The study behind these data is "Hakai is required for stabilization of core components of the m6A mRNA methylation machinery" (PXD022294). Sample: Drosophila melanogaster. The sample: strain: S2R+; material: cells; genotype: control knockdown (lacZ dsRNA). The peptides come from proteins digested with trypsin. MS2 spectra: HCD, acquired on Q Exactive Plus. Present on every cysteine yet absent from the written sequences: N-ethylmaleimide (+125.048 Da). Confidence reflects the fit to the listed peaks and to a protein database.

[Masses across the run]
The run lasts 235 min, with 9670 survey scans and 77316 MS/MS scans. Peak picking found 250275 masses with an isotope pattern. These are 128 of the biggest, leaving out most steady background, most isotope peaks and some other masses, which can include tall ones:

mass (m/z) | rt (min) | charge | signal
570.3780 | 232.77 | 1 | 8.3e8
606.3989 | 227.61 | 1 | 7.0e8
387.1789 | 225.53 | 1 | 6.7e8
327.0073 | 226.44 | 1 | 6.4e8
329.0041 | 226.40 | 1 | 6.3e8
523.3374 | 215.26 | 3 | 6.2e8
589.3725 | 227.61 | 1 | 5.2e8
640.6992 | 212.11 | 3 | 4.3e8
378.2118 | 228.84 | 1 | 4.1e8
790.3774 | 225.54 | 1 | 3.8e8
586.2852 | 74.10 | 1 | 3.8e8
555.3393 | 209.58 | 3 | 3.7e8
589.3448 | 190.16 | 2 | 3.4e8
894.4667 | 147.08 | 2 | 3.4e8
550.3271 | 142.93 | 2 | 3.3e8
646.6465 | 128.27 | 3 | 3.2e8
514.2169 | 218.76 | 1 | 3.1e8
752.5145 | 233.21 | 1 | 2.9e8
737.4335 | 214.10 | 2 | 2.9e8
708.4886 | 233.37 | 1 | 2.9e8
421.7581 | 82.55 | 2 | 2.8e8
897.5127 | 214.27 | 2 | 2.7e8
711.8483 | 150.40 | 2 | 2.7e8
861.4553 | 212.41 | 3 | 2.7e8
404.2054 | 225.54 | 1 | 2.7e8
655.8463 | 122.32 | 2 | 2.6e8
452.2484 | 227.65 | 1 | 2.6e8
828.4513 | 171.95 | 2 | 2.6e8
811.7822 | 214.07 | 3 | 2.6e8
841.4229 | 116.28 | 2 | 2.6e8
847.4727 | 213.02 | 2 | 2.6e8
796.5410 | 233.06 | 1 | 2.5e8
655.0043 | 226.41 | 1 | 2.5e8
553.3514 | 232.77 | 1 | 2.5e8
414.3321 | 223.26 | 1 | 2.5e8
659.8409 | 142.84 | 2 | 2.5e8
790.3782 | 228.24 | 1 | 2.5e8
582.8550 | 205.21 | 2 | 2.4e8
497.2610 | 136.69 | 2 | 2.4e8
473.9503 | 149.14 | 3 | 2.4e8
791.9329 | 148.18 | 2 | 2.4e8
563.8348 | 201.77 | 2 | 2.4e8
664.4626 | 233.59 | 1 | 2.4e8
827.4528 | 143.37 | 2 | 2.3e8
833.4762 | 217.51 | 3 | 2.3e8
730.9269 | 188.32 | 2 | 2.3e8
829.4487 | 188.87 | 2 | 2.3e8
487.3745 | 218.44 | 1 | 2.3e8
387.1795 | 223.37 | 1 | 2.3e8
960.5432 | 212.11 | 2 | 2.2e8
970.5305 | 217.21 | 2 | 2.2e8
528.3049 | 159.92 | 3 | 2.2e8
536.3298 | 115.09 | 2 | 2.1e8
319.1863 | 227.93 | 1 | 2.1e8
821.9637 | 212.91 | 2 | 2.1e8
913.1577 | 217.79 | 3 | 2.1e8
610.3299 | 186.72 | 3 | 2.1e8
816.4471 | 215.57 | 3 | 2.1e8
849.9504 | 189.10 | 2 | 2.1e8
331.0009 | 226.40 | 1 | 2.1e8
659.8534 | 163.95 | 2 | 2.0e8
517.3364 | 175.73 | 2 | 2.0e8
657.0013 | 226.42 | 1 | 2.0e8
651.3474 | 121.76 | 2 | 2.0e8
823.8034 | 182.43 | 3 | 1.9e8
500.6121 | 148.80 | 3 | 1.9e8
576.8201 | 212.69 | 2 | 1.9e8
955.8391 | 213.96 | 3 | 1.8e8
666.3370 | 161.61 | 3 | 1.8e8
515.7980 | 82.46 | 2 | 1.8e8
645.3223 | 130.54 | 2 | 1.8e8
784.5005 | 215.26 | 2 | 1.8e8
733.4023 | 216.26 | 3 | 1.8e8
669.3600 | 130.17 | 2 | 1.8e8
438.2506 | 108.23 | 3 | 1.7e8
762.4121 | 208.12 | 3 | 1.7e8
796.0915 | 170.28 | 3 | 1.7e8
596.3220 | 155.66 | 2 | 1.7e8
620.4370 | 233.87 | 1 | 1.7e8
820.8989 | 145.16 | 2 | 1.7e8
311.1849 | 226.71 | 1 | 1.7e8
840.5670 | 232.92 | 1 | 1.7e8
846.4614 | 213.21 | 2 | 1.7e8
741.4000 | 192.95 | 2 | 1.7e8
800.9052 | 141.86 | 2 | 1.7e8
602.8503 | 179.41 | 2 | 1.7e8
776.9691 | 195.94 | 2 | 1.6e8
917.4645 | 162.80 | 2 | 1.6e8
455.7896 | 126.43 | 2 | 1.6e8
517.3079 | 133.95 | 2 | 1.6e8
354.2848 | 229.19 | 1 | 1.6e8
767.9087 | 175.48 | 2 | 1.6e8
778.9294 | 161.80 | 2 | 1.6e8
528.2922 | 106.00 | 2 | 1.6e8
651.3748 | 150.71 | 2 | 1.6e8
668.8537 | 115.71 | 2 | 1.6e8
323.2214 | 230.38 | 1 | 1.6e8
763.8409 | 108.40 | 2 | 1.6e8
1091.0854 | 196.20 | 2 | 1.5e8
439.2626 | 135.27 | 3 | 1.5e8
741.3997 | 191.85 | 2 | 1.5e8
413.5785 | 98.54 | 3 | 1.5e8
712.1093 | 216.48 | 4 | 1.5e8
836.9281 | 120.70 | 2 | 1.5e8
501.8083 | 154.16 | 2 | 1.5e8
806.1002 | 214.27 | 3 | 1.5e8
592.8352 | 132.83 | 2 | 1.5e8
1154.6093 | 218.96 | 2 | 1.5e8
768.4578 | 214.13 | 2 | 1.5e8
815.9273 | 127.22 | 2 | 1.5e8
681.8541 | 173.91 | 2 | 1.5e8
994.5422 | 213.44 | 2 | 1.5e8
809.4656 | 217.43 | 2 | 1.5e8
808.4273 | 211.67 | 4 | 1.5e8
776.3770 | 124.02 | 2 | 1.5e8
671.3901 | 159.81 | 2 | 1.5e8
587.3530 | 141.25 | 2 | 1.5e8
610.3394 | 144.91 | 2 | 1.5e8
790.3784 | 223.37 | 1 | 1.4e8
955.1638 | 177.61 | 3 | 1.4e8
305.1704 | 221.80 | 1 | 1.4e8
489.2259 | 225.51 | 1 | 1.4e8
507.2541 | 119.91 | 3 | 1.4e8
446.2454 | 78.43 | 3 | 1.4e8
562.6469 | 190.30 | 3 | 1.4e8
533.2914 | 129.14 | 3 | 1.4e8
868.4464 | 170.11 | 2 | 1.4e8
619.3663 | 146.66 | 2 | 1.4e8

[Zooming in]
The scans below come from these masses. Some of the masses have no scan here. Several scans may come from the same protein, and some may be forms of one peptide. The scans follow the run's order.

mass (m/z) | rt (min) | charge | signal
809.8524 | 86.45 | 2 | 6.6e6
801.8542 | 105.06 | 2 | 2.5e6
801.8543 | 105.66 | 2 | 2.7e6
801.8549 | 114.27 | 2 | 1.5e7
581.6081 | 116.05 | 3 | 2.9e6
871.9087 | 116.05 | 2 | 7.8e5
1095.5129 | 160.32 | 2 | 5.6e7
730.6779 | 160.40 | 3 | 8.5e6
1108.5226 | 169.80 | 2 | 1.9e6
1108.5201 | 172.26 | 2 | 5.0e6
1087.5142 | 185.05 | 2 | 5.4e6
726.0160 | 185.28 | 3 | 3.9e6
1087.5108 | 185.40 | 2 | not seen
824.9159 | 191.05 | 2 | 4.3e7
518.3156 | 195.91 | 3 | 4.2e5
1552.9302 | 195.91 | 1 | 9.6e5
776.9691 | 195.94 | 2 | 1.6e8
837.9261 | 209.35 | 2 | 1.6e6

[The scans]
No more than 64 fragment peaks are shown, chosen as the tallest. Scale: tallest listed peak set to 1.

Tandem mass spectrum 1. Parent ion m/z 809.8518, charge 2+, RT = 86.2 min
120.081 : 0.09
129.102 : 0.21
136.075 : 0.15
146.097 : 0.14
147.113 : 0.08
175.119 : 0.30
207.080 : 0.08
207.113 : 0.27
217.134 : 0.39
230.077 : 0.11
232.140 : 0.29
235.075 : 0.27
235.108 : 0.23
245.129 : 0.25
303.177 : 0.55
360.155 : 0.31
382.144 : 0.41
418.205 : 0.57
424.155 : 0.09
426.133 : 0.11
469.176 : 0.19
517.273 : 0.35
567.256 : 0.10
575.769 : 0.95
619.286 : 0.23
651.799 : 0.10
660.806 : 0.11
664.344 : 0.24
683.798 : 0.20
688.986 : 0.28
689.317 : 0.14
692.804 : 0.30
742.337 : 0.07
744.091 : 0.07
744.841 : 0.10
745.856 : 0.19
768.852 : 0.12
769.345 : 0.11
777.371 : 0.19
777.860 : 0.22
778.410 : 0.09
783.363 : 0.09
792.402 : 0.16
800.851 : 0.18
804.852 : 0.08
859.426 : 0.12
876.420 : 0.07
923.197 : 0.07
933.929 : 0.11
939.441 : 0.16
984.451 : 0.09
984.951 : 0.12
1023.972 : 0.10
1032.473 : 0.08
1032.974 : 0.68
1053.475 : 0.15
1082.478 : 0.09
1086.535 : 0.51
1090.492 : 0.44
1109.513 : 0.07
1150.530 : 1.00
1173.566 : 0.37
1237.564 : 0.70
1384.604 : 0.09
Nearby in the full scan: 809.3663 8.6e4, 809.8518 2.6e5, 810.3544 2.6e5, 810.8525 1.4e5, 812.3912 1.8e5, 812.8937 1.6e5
Match: AYM[Oxidation]SPNM[Oxidation]QFVDAGR
Conf.: very high
Identified fragments: 175.119: y1, 232.140: y2, 303.177: y3, 418.205: y4, 517.273: y5, 664.344: y6, 792.402: y7, 939.441: y8, 1053.475: y9, 1150.530: y10, 575.769: y10^2, 1237.564: y11, 619.286: y11^2, 1384.604: y12, 692.804: y12^2, 235.108: b2, 382.144: b3, 469.176: b4, 1086.535: y10-CH4SO, 567.256: y10-NH3^2, 1173.566: y11-CH4SO, 660.806: y12-CH4SO^2, 683.798: y12-H2O^2, 207.113: a2, 800.851: p-H2O^2, 207.080: internal-M[Oxidation]S-CO, 235.075: internal-M[Oxidation]S, 120.081: F immonium, 136.075: Y immonium

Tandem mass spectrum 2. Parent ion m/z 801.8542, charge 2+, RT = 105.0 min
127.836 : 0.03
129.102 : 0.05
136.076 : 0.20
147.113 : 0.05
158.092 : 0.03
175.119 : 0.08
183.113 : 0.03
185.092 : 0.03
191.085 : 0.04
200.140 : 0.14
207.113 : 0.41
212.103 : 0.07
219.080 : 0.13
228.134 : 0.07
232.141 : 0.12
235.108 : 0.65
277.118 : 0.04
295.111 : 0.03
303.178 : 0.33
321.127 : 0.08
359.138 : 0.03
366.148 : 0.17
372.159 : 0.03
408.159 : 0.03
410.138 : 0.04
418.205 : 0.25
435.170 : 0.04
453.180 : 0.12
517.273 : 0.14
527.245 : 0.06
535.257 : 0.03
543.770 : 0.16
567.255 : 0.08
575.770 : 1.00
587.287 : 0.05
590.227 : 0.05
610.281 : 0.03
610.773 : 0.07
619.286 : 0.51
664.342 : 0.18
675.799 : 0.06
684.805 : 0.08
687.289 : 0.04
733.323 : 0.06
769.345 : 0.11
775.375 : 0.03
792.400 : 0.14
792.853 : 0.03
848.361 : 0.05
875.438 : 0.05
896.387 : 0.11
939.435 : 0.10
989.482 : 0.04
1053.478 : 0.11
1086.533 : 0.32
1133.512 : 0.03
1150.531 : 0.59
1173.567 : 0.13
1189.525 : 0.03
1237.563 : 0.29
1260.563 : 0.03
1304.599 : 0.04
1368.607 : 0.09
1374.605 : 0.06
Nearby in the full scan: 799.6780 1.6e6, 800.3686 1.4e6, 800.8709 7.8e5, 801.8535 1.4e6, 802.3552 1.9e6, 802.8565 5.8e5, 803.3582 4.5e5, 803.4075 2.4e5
Compared with scan 1, this peptide measures about 16.00 Da lighter. The peaks in common include scan 1's y6, y7, y8, y9, y10, y10^2, y11 and y11^2. Shifted by that mass, divided by the ion's charge: scan 1's b3 to 366.148, b4 to 453.180, y12 to 1368.607, y12^2 to 684.805.
Match: AYMSPNM[Oxidation]QFVDAGR
Conf.: very high
Identified fragments: 175.119: y1, 232.141: y2, 303.178: y3, 418.205: y4, 517.273: y5, 664.342: y6, 792.400: y7, 939.435: y8, 1053.478: y9, 527.245: y9^2, 1150.531: y10, 575.770: y10^2, 1237.563: y11, 619.286: y11^2, 1368.607: y12, 684.805: y12^2, 235.108: b2, 366.148: b3, 453.180: b4, 158.092: y1-NH3, 775.375: y7-NH3, 875.438: y8-CH4SO, 989.482: y9-CH4SO, 1086.533: y10-CH4SO, 1133.512: y10-NH3, 543.770: y10-CH4SO^2, 567.255: y10-NH3^2, 1173.567: y11-CH4SO, 587.287: y11-CH4SO^2, 610.281: y11-H2O^2, 610.773: y11-NH3^2, 1304.599: y12-CH4SO, 675.799: y12-H2O^2, 435.170: b4-H2O, 207.113: a2, 792.853: p-H2O^2, 185.092: internal-SP, 191.085: internal-MS-CO, 212.103: internal-PN, 219.080: internal-MS, 295.111: internal-YM, 359.138: internal-PNM[Oxidation], 136.076: Y immonium

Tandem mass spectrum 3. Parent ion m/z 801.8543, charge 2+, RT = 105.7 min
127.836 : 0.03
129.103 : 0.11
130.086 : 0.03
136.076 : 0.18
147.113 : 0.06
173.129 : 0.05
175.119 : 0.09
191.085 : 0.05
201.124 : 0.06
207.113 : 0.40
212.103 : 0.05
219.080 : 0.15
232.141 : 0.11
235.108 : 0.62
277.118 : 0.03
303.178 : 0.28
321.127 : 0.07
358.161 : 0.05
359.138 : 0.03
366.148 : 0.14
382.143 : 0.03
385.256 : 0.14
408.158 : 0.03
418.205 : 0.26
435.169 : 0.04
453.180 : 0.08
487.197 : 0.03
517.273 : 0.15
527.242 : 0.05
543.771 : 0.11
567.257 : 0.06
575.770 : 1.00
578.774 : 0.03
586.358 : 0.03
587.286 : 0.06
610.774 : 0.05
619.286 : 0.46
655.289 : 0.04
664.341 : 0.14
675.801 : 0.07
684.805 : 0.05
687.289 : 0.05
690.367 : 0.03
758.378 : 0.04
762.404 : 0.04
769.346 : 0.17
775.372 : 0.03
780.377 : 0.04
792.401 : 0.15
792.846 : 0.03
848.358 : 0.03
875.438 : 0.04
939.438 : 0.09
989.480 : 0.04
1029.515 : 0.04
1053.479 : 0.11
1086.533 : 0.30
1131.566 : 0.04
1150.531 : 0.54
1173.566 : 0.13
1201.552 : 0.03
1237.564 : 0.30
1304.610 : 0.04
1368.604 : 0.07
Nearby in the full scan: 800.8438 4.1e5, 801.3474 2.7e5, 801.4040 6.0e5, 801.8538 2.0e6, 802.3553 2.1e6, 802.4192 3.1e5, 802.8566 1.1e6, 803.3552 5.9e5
The same precursor as scan 2. The peaks in common include that scan's y9, y9^2, y10, y10^2, y11, y11^2, y12 and y12^2.
Match: AYMSPNM[Oxidation]QFVDAGR
Conf.: very high
Identified fragments: 175.119: y1, 232.141: y2, 303.178: y3, 418.205: y4, 517.273: y5, 664.341: y6, 792.401: y7, 939.438: y8, 1053.479: y9, 527.242: y9^2, 1150.531: y10, 575.770: y10^2, 1237.564: y11, 619.286: y11^2, 1368.604: y12, 684.805: y12^2, 235.108: b2, 366.148: b3, 453.180: b4, 775.372: y7-NH3, 875.438: y8-CH4SO, 989.480: y9-CH4SO, 1086.533: y10-CH4SO, 543.771: y10-CH4SO^2, 567.257: y10-NH3^2, 1173.566: y11-CH4SO, 587.286: y11-CH4SO^2, 610.774: y11-NH3^2, 1304.610: y12-CH4SO, 675.801: y12-H2O^2, 435.169: b4-H2O, 207.113: a2, 792.846: p-H2O^2, 191.085: internal-MS-CO, 212.103: internal-PN, 219.080: internal-MS, 359.138: internal-PNM[Oxidation], 382.143: internal-YMS, 487.197: internal-PNM[Oxidation]Q, 136.076: Y immonium

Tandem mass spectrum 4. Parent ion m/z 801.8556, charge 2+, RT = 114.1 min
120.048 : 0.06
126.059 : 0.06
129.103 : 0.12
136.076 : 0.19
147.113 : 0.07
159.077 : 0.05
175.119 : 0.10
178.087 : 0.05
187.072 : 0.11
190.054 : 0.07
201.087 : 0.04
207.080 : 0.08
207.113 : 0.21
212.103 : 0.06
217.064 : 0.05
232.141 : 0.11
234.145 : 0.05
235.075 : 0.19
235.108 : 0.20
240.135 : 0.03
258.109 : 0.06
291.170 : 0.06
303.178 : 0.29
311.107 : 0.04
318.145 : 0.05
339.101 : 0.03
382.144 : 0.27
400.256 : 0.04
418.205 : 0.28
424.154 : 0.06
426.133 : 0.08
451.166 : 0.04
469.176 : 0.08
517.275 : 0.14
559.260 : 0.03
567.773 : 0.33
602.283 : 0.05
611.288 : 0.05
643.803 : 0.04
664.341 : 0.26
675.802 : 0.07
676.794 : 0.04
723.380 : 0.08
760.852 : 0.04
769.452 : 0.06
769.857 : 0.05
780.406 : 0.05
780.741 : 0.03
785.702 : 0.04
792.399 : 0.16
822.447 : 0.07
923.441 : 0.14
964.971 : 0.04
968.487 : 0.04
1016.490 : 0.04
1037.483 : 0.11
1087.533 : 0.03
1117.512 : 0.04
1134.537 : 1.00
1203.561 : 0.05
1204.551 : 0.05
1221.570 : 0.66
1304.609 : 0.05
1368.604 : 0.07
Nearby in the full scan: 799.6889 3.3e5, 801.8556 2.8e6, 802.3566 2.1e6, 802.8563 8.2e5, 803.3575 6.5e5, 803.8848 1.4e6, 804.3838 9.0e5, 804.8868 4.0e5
Same precursor as scan 3, but 8 min later. A modification may sit on another residue here, which would move the fragments between the two sites. The peaks in common include that scan's y1, y2, y3, y4, y5, y6, y7 and y12.
Match: AYM[Oxidation]SPNMQFVDAGR
Conf.: very high
Identified fragments: 175.119: y1, 232.141: y2, 303.178: y3, 418.205: y4, 517.275: y5, 664.341: y6, 792.399: y7, 923.441: y8, 1037.483: y9, 1134.537: y10, 567.773: y10^2, 1221.570: y11, 611.288: y11^2, 1368.604: y12, 235.108: b2, 382.144: b3, 469.176: b4, 1117.512: y10-NH3, 559.260: y10-NH3^2, 1203.561: y11-H2O, 1204.551: y11-NH3, 602.283: y11-H2O^2, 1304.609: y12-CH4SO, 675.802: y12-H2O^2, 318.145: b3-CH4SO, 451.166: b4-H2O, 207.113: a2, 769.857: p-CH4SO^2, 159.077: internal-DA-CO, 187.072: internal-DA, 207.080: internal-M[Oxidation]S-CO, 212.103: internal-PN, 217.064: internal-M[Oxidation]S-H2O, 235.075: internal-M[Oxidation]S, 311.107: internal-YM[Oxidation], 136.076: Y immonium

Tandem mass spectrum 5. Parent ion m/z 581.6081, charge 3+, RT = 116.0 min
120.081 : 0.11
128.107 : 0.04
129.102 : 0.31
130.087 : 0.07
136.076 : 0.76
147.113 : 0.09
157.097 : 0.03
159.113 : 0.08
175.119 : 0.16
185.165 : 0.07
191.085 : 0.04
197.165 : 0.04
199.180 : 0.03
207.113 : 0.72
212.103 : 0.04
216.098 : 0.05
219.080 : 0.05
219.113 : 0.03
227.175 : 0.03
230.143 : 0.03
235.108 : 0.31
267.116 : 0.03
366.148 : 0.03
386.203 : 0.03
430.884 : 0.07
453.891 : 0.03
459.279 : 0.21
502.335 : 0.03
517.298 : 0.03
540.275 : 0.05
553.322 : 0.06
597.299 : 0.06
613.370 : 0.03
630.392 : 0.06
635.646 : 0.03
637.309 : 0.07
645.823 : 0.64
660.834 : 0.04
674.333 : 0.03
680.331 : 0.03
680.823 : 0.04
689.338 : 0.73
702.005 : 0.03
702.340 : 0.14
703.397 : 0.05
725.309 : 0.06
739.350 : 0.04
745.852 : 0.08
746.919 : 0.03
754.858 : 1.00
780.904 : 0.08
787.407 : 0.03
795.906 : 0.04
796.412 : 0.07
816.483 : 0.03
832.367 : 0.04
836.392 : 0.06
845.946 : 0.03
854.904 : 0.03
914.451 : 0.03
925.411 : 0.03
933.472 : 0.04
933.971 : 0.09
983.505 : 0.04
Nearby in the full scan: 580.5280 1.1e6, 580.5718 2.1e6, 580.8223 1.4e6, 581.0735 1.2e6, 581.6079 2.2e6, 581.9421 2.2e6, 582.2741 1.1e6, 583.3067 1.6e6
Compared with scan 1, the neutral mass is about 124.11 Da heavier. Shared peaks include scan 1's b2 and y1. Shifted by that mass, divided by the ion's charge: scan 1's y12^2 to 754.858 (y13^2 here).
Match: AYMSPNMQFVDAGRR
Conf.: very high
Identified fragments: 175.119: y1, 459.279: y4, 230.143: y4^2, 540.275: y9^2, 597.299: y10^2, 645.823: y11^2, 689.338: y12^2, 754.858: y13^2, 836.392: y14^2, 235.108: b2, 366.148: b3, 637.309: y11-NH3^2, 680.331: y12-H2O^2, 680.823: y12-NH3^2, 745.852: y13-H2O^2, 207.113: a2, 191.085: internal-MS-CO, 212.103: internal-PN, 219.080: internal-MS, 120.081: F immonium, 136.076: Y immonium

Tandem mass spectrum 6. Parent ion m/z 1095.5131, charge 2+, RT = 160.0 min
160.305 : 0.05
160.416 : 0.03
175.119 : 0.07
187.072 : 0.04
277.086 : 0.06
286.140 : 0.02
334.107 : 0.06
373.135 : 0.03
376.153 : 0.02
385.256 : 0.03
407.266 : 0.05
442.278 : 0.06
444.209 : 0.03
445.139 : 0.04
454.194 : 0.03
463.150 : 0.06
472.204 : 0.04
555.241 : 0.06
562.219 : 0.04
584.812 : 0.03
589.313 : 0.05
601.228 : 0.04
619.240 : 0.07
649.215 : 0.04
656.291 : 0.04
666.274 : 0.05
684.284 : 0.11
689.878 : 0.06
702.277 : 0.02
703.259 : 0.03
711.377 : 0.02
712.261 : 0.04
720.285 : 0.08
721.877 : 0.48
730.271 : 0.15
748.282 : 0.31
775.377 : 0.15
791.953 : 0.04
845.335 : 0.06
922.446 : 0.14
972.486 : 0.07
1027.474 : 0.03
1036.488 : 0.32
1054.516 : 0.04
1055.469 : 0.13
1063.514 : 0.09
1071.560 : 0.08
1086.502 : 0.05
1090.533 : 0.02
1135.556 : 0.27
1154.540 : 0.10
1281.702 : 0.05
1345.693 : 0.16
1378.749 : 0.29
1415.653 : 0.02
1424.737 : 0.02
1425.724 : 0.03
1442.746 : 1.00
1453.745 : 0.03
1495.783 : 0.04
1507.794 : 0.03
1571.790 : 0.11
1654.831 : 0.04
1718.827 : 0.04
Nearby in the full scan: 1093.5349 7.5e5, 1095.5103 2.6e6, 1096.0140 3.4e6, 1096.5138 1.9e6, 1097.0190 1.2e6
Match: VGEGEM[Oxidation]EPPIVNFGEM[Oxidation]GPIR
Conf.: very high
Identified fragments: 175.119: y1, 385.256: y3, 442.278: y4, 589.313: y5, 775.377: y7, 922.446: y8, 1036.488: y9, 1135.556: y10, 1345.693: y12, 1442.746: y13, 721.877: y13^2, 1571.790: y14, 1718.827: y15, 286.140: b3, 472.204: b5, 619.240: b6, 748.282: b7, 845.335: b8, 1055.469: b10, 1154.540: b11, 1415.653: b13, 711.377: y7-CH4SO, 972.486: y9-CH4SO, 1071.560: y10-CH4SO, 1281.702: y12-CH4SO, 1378.749: y13-CH4SO, 1424.737: y13-H2O, 1425.724: y13-NH3, 689.878: y13-CH4SO^2, 1507.794: y14-CH4SO, 1654.831: y15-CH4SO, 454.194: b5-H2O, 555.241: b6-CH4SO, 601.228: b6-H2O, 684.284: b7-CH4SO, 730.271: b7-H2O, 444.209: a5, 720.285: a7, 1027.474: a10, 1063.514: p-CH4SO^2, 1086.502: p-H2O^2, 187.072: internal-GE, 277.086: internal-EM[Oxidation], 334.107: internal-GEM[Oxidation], 373.135: internal-GEGE, 407.266: internal-PPIV, 463.150: internal-EGEM[Oxidation]

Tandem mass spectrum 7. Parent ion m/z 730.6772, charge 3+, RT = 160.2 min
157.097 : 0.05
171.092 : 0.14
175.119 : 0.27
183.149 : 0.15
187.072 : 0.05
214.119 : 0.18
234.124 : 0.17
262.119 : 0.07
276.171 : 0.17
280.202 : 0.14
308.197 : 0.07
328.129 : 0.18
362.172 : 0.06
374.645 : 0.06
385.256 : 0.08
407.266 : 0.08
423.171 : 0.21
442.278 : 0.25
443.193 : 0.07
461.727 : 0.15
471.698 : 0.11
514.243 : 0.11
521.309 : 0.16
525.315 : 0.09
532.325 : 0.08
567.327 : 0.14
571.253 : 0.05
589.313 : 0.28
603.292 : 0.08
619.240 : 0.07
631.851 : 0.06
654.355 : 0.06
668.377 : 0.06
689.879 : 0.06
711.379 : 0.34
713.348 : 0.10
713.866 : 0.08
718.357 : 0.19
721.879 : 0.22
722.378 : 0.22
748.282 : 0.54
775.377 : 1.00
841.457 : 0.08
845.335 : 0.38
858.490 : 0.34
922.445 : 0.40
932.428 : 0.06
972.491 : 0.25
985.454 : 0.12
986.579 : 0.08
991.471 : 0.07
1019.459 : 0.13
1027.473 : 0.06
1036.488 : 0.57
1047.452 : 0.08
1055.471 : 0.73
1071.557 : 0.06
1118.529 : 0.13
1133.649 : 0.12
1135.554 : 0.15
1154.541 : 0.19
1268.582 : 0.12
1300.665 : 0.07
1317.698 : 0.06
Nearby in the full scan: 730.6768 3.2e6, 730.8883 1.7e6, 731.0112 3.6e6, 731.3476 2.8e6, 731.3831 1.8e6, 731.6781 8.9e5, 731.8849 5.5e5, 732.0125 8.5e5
The same neutral mass as scan 6, at another charge and at about the same time. Recurring here: that scan's y3, y4, y5, y7, y8, y9, y10 and y13^2.
Match: VGEGEM[Oxidation]EPPIVNFGEM[Oxidation]GPIR
Conf.: very high
Identified fragments: 175.119: y1, 385.256: y3, 442.278: y4, 589.313: y5, 718.357: y6, 775.377: y7, 922.445: y8, 461.727: y8^2, 1036.488: y9, 1135.554: y10, 721.879: y13^2, 157.097: b2, 619.240: b6, 748.282: b7, 845.335: b8, 1055.471: b10, 1154.541: b11, 1268.582: b12, 525.315: y5-CH4SO, 654.355: y6-CH4SO, 711.379: y7-CH4SO, 972.491: y9-CH4SO, 1019.459: y9-NH3, 1071.557: y10-CH4SO, 1118.529: y10-NH3, 689.879: y13-CH4SO^2, 991.471: b10-CH4SO, 1027.473: a10, 187.072: internal-GE, 214.119: internal-VN, 234.124: internal-NF-CO, 262.119: internal-NF, 308.197: internal-PPI, 407.266: internal-PPIV, 521.309: internal-PPIVN, 668.377: internal-PPIVNF, 722.378: y13^2 isotope

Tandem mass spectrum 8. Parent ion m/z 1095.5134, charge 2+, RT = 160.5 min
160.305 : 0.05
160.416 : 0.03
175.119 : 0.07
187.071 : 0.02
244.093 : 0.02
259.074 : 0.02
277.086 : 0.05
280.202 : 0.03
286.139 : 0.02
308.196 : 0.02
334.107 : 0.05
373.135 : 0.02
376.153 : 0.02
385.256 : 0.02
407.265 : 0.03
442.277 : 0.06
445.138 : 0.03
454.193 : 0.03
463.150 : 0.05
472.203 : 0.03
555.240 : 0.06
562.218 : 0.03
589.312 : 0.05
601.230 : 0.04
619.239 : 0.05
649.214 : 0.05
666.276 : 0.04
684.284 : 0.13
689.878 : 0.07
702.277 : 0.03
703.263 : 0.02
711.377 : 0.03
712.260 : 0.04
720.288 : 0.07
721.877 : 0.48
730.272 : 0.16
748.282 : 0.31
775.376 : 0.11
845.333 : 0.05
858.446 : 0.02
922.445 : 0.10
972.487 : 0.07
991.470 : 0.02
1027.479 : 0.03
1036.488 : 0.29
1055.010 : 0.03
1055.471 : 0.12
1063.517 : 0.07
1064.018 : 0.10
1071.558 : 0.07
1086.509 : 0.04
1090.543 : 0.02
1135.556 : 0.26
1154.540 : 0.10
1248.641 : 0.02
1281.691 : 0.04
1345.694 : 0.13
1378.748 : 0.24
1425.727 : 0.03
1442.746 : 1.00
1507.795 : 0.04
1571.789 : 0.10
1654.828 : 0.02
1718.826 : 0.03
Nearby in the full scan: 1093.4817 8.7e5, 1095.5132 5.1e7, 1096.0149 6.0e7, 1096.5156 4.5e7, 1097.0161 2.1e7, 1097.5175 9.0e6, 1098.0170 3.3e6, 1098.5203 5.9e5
The same precursor as scan 6 and at about the same time. Recurring here: that scan's y8, y9, y10, y12, y13, y13^2, y14 and y15.
Match: VGEGEM[Oxidation]EPPIVNFGEM[Oxidation]GPIR
Conf.: very high
Identified fragments: 175.119: y1, 385.256: y3, 442.277: y4, 589.312: y5, 775.376: y7, 922.445: y8, 1036.488: y9, 1135.556: y10, 1248.641: y11, 1345.694: y12, 1442.746: y13, 721.877: y13^2, 1571.789: y14, 1718.826: y15, 286.139: b3, 472.203: b5, 619.239: b6, 748.282: b7, 845.333: b8, 1055.471: b10, 1154.540: b11, 711.377: y7-CH4SO, 858.446: y8-CH4SO, 972.487: y9-CH4SO, 1071.558: y10-CH4SO, 1281.691: y12-CH4SO, 1378.748: y13-CH4SO, 1425.727: y13-NH3, 689.878: y13-CH4SO^2, 1507.795: y14-CH4SO, 1654.828: y15-CH4SO, 454.193: b5-H2O, 555.240: b6-CH4SO, 601.230: b6-H2O, 684.284: b7-CH4SO, 730.272: b7-H2O, 991.470: b10-CH4SO, 1090.543: b11-CH4SO, 720.288: a7, 1027.479: a10, 1063.517: p-CH4SO^2, 1086.509: p-H2O^2, 187.071: internal-GE, 244.093: internal-GEG, 259.074: internal-EM[Oxidation]-H2O, 277.086: internal-EM[Oxidation], 308.196: internal-PPI, 334.107: internal-GEM[Oxidation], 373.135: internal-GEGE, 407.265: internal-PPIV, 463.150: internal-EGEM[Oxidation], 1064.018: p-CH4SO^2 isotope

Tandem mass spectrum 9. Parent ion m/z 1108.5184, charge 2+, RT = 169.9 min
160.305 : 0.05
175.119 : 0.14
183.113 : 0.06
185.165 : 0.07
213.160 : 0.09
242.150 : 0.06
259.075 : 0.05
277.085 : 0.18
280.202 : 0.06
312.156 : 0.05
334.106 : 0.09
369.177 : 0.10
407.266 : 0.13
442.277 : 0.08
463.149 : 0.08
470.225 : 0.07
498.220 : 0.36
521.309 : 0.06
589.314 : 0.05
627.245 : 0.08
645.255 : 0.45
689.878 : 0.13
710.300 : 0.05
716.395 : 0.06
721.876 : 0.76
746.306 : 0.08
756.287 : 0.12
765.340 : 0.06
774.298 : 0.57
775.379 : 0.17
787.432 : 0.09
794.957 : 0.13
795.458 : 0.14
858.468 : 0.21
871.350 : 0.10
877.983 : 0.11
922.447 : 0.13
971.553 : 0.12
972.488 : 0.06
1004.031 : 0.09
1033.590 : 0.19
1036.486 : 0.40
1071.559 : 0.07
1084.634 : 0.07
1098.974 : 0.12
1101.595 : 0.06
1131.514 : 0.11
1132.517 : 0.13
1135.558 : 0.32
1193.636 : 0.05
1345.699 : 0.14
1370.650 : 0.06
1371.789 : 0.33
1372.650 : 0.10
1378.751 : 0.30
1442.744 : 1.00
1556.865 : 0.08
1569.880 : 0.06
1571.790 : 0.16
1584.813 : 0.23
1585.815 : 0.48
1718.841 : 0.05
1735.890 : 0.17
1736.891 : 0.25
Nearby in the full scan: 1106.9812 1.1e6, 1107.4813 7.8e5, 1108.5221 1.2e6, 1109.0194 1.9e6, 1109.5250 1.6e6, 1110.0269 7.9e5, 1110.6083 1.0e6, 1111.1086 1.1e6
Relative to scan 8, the neutral mass is about 26.01 Da heavier. Shared peaks include that scan's y7, y8, y9, y10, y12, y13, y13^2 and y14. Shifted by that mass: that scan's b6 to 645.255, b7 to 774.298, b8 to 871.350.
Match: [Acetyl]-VGEGEMEPPIVNFGEM[Oxidation]GPIR
Conf.: low
Identified fragments: 175.119: y1, 442.277: y4, 589.314: y5, 775.379: y7, 922.447: y8, 1036.486: y9, 1135.558: y10, 1345.699: y12, 1442.744: y13, 721.876: y13^2, 1571.790: y14, 645.255: b6, 774.298: b7, 871.350: b8, 972.488: y9-CH4SO, 1071.559: y10-CH4SO, 1378.751: y13-CH4SO, 689.878: y13-CH4SO^2, 627.245: b6-H2O, 756.287: b7-H2O, 746.306: a7, 185.165: internal-IV-CO, 213.160: internal-IV, 259.075: internal-EM[Oxidation]-H2O, 277.085: internal-EM[Oxidation], 334.106: internal-GEM[Oxidation], 407.266: internal-PPIV, 521.309: internal-PPIVN

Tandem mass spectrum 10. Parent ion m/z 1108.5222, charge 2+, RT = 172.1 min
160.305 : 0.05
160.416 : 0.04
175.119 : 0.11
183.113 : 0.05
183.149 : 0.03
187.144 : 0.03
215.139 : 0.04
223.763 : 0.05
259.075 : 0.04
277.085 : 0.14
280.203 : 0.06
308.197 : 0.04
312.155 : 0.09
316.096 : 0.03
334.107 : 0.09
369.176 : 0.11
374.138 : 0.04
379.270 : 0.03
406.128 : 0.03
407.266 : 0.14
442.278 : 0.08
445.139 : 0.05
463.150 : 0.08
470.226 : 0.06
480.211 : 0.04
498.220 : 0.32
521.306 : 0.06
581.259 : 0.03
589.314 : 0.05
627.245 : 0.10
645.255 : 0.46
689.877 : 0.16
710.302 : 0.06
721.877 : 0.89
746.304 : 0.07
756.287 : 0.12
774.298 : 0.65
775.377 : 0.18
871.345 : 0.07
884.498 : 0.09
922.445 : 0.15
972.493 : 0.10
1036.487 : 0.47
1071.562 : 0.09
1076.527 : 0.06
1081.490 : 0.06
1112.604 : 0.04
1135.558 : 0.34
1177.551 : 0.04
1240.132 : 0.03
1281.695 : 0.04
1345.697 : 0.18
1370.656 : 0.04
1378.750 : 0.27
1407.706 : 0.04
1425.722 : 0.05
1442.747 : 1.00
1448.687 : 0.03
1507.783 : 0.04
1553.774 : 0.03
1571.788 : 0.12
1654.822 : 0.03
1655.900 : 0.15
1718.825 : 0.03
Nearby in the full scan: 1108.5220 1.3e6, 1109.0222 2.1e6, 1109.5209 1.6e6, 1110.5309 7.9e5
Against scan 8, this peptide measures about 26.02 Da heavier. Recurring here: scan 8's y7, y8, y9, y10, y12, y13, y13^2 and y14. Shifted by that mass: scan 8's b6 to 645.255, b7 to 774.298, b8 to 871.345, b10 to 1081.490.
Match: [Acetyl]-VGEGEMEPPIVNFGEM[Oxidation]GPIR
Conf.: moderate
Identified fragments: 175.119: y1, 442.278: y4, 589.314: y5, 775.377: y7, 922.445: y8, 1036.487: y9, 1135.558: y10, 1345.697: y12, 1442.747: y13, 721.877: y13^2, 1571.788: y14, 645.255: b6, 774.298: b7, 871.345: b8, 1081.490: b10, 972.493: y9-CH4SO, 1071.562: y10-CH4SO, 1281.695: y12-CH4SO, 1378.750: y13-CH4SO, 1425.722: y13-NH3, 689.877: y13-CH4SO^2, 1507.783: y14-CH4SO, 1553.774: y14-H2O, 627.245: b6-H2O, 756.287: b7-H2O, 746.304: a7, 1076.527: p-CH4SO^2, 259.075: internal-EM[Oxidation]-H2O, 277.085: internal-EM[Oxidation], 308.197: internal-PPI, 316.096: internal-GEM[Oxidation]-H2O, 334.107: internal-GEM[Oxidation], 407.266: internal-PPIV, 521.306: internal-PPIVN

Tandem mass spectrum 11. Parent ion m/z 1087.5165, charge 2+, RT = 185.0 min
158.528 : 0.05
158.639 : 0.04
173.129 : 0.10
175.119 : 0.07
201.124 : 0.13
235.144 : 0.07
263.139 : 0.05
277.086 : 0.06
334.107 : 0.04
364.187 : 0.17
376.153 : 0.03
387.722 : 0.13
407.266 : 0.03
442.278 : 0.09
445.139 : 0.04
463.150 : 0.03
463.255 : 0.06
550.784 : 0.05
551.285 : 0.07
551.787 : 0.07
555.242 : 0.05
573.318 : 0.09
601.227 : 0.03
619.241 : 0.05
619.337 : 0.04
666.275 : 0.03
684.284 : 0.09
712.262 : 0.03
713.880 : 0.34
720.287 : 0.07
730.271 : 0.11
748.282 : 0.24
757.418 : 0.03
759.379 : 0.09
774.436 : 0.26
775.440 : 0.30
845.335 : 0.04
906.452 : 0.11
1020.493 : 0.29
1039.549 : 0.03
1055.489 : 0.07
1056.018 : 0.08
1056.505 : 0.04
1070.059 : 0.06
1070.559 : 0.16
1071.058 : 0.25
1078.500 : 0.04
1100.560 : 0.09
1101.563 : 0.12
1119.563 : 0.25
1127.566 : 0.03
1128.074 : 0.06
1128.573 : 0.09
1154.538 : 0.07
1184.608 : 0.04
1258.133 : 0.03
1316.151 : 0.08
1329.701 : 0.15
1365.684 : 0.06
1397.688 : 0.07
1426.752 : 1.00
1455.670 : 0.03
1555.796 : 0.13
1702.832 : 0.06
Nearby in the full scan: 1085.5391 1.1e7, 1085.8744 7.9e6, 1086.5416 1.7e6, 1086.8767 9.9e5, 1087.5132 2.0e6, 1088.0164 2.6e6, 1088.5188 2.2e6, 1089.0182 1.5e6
Compared with scan 7, this peptide measures about 15.99 Da lighter. Shared peaks include scan 7's b6, b7, b8, b11, y1 and y4. Moved by the same mass: that scan's y5 to 573.318, y7 to 759.379, y8 to 906.452, y9 to 1020.493, y10 to 1119.563.
Match: VGEGEM[Oxidation]EPPIVNFGEMGPIR
Conf.: very high
Identified fragments: 175.119: y1, 442.278: y4, 573.318: y5, 759.379: y7, 906.452: y8, 1020.493: y9, 1119.563: y10, 1329.701: y12, 1426.752: y13, 713.880: y13^2, 1555.796: y14, 1702.832: y15, 619.241: b6, 748.282: b7, 845.335: b8, 1154.538: b11, 551.285: y10-H2O^2, 555.242: b6-CH4SO, 601.227: b6-H2O, 684.284: b7-CH4SO, 730.271: b7-H2O, 720.287: a7, 277.086: internal-EM[Oxidation], 334.107: internal-GEM[Oxidation], 407.266: internal-PPIV, 463.150: internal-EGEM[Oxidation], 551.787: y10-H2O^2 isotope

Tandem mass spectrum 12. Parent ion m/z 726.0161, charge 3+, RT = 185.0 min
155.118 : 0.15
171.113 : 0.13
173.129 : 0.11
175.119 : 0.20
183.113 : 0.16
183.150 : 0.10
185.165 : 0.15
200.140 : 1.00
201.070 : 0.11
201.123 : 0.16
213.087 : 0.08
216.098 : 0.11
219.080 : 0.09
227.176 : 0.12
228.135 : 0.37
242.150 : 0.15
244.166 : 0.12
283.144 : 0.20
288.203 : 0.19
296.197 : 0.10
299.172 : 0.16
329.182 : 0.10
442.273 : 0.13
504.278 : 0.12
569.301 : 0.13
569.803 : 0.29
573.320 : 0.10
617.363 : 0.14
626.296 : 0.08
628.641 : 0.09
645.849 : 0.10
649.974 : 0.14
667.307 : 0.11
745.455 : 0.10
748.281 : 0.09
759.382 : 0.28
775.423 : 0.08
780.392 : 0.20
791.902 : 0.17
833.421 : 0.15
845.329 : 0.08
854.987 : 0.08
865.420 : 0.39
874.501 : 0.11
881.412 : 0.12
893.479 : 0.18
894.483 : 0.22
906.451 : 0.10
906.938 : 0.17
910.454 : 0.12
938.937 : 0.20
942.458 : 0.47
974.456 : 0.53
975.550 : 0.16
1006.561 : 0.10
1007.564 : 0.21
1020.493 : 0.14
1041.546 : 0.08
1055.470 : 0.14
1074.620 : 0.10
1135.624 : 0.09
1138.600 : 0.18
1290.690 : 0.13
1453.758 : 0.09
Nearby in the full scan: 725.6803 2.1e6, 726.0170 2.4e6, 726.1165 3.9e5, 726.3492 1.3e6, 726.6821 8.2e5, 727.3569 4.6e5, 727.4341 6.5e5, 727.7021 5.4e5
Match: VGEGEM[Oxidation]EPPIVNFGEMGPIR with an M+2 precursor
Conf.: high
Identified fragments: 175.119: y1, 288.203: y2, 442.273: y4, 573.320: y5, 759.382: y7, 906.451: y8, 1020.493: y9, 748.281: b7, 845.329: b8, 1055.470: b10

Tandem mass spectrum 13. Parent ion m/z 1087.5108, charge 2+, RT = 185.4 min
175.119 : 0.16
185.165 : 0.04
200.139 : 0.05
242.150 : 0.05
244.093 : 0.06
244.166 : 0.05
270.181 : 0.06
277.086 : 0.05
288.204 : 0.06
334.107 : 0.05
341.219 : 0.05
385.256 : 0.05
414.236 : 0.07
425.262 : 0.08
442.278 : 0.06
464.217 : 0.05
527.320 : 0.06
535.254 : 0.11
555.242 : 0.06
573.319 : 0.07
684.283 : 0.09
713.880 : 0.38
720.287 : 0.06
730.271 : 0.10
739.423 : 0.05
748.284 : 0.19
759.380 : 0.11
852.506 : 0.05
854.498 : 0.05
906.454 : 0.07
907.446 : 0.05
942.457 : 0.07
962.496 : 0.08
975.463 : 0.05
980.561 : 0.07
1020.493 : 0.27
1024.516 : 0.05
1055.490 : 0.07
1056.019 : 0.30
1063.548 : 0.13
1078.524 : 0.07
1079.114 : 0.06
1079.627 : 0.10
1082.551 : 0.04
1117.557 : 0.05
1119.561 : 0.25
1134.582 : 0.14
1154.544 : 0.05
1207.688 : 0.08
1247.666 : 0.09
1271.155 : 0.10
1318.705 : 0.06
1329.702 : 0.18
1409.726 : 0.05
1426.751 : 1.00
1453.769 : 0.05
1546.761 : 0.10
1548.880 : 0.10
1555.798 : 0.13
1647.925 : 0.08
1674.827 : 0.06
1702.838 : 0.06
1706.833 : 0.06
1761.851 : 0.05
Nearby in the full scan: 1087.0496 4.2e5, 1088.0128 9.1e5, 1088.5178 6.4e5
The same precursor as scan 11 and at about the same time. The peaks in common include scan 11's y8, y9, y10, y12, y13, y13^2, y14 and y15.
Match: VGEGEM[Oxidation]EPPIVNFGEMGPIR
Conf.: high
Identified fragments: 175.119: y1, 288.204: y2, 385.256: y3, 442.278: y4, 573.319: y5, 759.380: y7, 906.454: y8, 1020.493: y9, 1119.561: y10, 1329.702: y12, 1426.751: y13, 713.880: y13^2, 1555.798: y14, 1702.838: y15, 748.284: b7, 1154.544: b11, 1409.726: y13-NH3, 555.242: b6-CH4SO, 684.283: b7-CH4SO, 730.271: b7-H2O, 720.287: a7, 244.093: internal-GEG, 277.086: internal-EM[Oxidation], 334.107: internal-GEM[Oxidation]

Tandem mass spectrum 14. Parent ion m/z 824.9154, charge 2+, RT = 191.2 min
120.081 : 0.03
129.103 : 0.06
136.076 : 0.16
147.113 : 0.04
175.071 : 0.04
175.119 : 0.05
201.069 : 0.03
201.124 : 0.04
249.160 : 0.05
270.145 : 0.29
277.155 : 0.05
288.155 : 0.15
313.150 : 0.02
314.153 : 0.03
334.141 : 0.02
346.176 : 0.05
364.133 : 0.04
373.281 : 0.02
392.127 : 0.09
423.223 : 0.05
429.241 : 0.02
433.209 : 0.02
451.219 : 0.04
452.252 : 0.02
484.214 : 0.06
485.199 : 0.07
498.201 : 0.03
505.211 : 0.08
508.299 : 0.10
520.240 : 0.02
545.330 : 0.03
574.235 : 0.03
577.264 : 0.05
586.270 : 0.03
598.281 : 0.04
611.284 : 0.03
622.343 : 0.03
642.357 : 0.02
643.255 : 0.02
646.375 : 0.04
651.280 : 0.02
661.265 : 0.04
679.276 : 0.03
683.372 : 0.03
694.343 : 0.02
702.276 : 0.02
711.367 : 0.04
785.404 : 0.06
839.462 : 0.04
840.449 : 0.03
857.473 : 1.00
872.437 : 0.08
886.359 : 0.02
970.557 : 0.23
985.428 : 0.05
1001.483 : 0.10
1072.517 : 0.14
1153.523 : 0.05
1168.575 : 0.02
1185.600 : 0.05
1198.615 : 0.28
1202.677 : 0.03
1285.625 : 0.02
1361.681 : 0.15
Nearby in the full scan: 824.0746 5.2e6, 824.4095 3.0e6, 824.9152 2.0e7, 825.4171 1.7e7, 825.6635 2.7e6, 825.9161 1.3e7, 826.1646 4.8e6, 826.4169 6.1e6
Match: SSLYCIPNTGDLLK
Conf.: very high
Identified fragments: 147.113: y1, 373.281: y3, 545.330: y5, 646.375: y6, 857.473: y8, 429.241: y8^2, 970.557: y9, 1198.615: y10, 1361.681: y11, 175.071: b2, 288.155: b3, 451.219: b4, 679.276: b5, 129.103: y1-H2O, 839.462: y8-H2O, 840.449: y8-NH3, 270.145: b3-H2O, 433.209: b4-H2O, 661.265: b5-H2O, 423.223: a4, 651.280: a5, 201.124: internal-SL, 249.160: internal-LY-CO, 277.155: internal-LY, 313.150: internal-PNT, 364.133: internal-YC-CO, 392.127: internal-YC, 485.199: internal-PNTGD, 505.211: internal-LYC, 598.281: internal-PNTGDL, 136.076: Y immonium

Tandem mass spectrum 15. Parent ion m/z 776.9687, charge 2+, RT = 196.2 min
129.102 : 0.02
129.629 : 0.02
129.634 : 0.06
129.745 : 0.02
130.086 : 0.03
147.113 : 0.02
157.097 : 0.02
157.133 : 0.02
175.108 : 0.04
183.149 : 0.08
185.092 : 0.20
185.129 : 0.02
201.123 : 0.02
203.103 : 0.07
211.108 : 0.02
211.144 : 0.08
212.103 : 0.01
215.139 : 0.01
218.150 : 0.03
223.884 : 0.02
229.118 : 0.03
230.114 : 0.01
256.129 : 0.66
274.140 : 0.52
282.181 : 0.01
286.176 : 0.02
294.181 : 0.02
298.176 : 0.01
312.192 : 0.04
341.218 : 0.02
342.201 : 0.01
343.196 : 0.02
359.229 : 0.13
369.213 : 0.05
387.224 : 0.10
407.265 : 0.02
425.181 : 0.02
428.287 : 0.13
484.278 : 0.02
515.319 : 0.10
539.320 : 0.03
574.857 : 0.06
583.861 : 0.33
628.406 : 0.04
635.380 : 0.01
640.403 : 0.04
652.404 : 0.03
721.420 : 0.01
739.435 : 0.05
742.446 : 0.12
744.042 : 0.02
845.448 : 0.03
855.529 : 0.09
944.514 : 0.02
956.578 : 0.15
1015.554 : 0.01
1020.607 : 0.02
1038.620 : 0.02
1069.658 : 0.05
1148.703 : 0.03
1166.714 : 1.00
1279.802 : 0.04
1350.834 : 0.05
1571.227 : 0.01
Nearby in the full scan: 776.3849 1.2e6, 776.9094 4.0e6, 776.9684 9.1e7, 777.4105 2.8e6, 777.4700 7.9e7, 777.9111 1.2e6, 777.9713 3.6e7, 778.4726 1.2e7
Match: TTALPLTLNISPLAK
Conf.: very high
Identified fragments: 147.113: y1, 218.150: y2, 428.287: y4, 515.319: y5, 628.406: y6, 742.446: y7, 855.529: y8, 956.578: y9, 1069.658: y10, 1166.714: y11, 583.861: y11^2, 1279.802: y12, 640.403: y12^2, 1350.834: y13, 203.103: b2, 274.140: b3, 387.224: b4, 484.278: b5, 1038.620: b10, 129.102: y1-H2O, 130.086: y1-NH3, 201.123: y2-NH3, 1148.703: y11-H2O, 574.857: y11-H2O^2, 185.092: b2-H2O, 256.129: b3-H2O, 369.213: b4-H2O, 1020.607: b10-H2O, 175.108: a2, 359.229: a4, 157.133: internal-AL-CO, 183.149: internal-LP-CO, 185.129: internal-AL, 211.144: internal-LP, 215.139: internal-LT, 282.181: internal-ALP, 286.176: internal-TAL, 294.181: internal-PLT-H2O, 298.176: internal-ISP, 312.192: internal-PLT, 341.218: internal-LNI, 539.320: internal-PLTLN, 652.404: internal-PLTLNI

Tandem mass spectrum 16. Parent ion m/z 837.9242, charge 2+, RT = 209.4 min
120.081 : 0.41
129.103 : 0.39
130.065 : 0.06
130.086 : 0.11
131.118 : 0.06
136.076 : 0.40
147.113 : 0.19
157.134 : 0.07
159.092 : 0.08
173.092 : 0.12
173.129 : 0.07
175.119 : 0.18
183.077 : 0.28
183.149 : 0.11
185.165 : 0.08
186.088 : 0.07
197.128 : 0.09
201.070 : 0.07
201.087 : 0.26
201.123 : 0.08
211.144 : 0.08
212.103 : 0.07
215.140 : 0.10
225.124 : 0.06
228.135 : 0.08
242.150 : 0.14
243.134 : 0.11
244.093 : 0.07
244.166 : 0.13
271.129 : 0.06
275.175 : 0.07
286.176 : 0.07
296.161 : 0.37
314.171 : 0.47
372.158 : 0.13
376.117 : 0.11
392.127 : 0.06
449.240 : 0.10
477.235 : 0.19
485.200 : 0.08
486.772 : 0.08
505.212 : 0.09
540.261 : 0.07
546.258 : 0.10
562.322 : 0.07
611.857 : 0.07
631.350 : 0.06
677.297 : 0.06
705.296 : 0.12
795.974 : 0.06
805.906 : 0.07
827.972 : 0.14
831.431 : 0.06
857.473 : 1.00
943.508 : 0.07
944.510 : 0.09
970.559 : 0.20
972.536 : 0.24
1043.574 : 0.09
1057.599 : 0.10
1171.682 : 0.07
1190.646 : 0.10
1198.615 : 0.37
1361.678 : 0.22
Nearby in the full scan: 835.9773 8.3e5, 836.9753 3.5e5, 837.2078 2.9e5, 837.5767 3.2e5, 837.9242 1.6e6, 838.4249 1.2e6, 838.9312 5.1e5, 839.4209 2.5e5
Match: [Delta:H(2)C(2)]-SSLYCIPNTGDLLK
Conf.: low
Identified fragments: 147.113: y1, 857.473: y8, 970.559: y9, 1198.615: y10, 1361.678: y11, 201.087: b2, 314.171: b3, 477.235: b4, 705.296: b5, 129.103: y1-H2O, 130.086: y1-NH3, 183.077: b2-H2O, 296.161: b3-H2O, 173.092: a2, 286.176: a3, 449.240: a4, 677.297: a5, 173.129: internal-SL-CO, 183.149: internal-IP-CO, 201.123: internal-SL, 211.144: internal-IP, 212.103: internal-PN, 392.127: internal-YC, 485.200: internal-PNTGD, 505.212: internal-LYC, 136.076: Y immonium

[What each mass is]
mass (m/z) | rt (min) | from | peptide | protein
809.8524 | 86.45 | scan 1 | AYM[Oxidation]SPNM[Oxidation]QFVDAGR | Sec24CD
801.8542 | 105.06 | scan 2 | AYMSPNM[Oxidation]QFVDAGR | Sec24CD
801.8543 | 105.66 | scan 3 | AYMSPNM[Oxidation]QFVDAGR | Sec24CD
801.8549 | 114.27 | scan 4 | AYM[Oxidation]SPNMQFVDAGR | Sec24CD
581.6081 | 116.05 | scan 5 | AYMSPNMQFVDAGRR | Sec24CD
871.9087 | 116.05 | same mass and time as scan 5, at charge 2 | AYMSPNMQFVDAGRR | Sec24CD
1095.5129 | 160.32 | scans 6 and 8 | VGEGEM[Oxidation]EPPIVNFGEM[Oxidation]GPIR | Sec24CD
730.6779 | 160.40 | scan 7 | VGEGEM[Oxidation]EPPIVNFGEM[Oxidation]GPIR | Sec24CD
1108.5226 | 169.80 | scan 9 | [Acetyl]-VGEGEMEPPIVNFGEM[Oxidation]GPIR (uncertain) | Sec24CD, if the peptide is right
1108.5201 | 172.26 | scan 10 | [Acetyl]-VGEGEMEPPIVNFGEM[Oxidation]GPIR (uncertain) | Sec24CD, if the peptide is right
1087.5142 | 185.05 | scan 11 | VGEGEM[Oxidation]EPPIVNFGEMGPIR | Sec24CD
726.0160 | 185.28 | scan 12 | VGEGEM[Oxidation]EPPIVNFGEMGPIR with an M+2 precursor | Sec24CD
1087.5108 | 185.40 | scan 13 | VGEGEM[Oxidation]EPPIVNFGEMGPIR | Sec24CD
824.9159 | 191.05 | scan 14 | SSLYCIPNTGDLLK | Sec24CD
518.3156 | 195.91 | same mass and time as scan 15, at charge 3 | TTALPLTLNISPLAK | Sec24CD
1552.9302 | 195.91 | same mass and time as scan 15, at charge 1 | TTALPLTLNISPLAK | Sec24CD
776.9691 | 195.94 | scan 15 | TTALPLTLNISPLAK | Sec24CD
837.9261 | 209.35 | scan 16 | [Delta:H(2)C(2)]-SSLYCIPNTGDLLK (only a guess) | Sec24CD, if the peptide is right

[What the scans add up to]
- Scans 1, 2, 3, 4, 5, 6, 7, 8, 11, 12, 13, 14 and 15: 5 peptides of Secretory 24CD, isoform C (Sec24CD, M9PC99). These scans cover residues 476-524 and 530-544 of its 1231 residues. Scans 9, 10 and 16 may belong here too.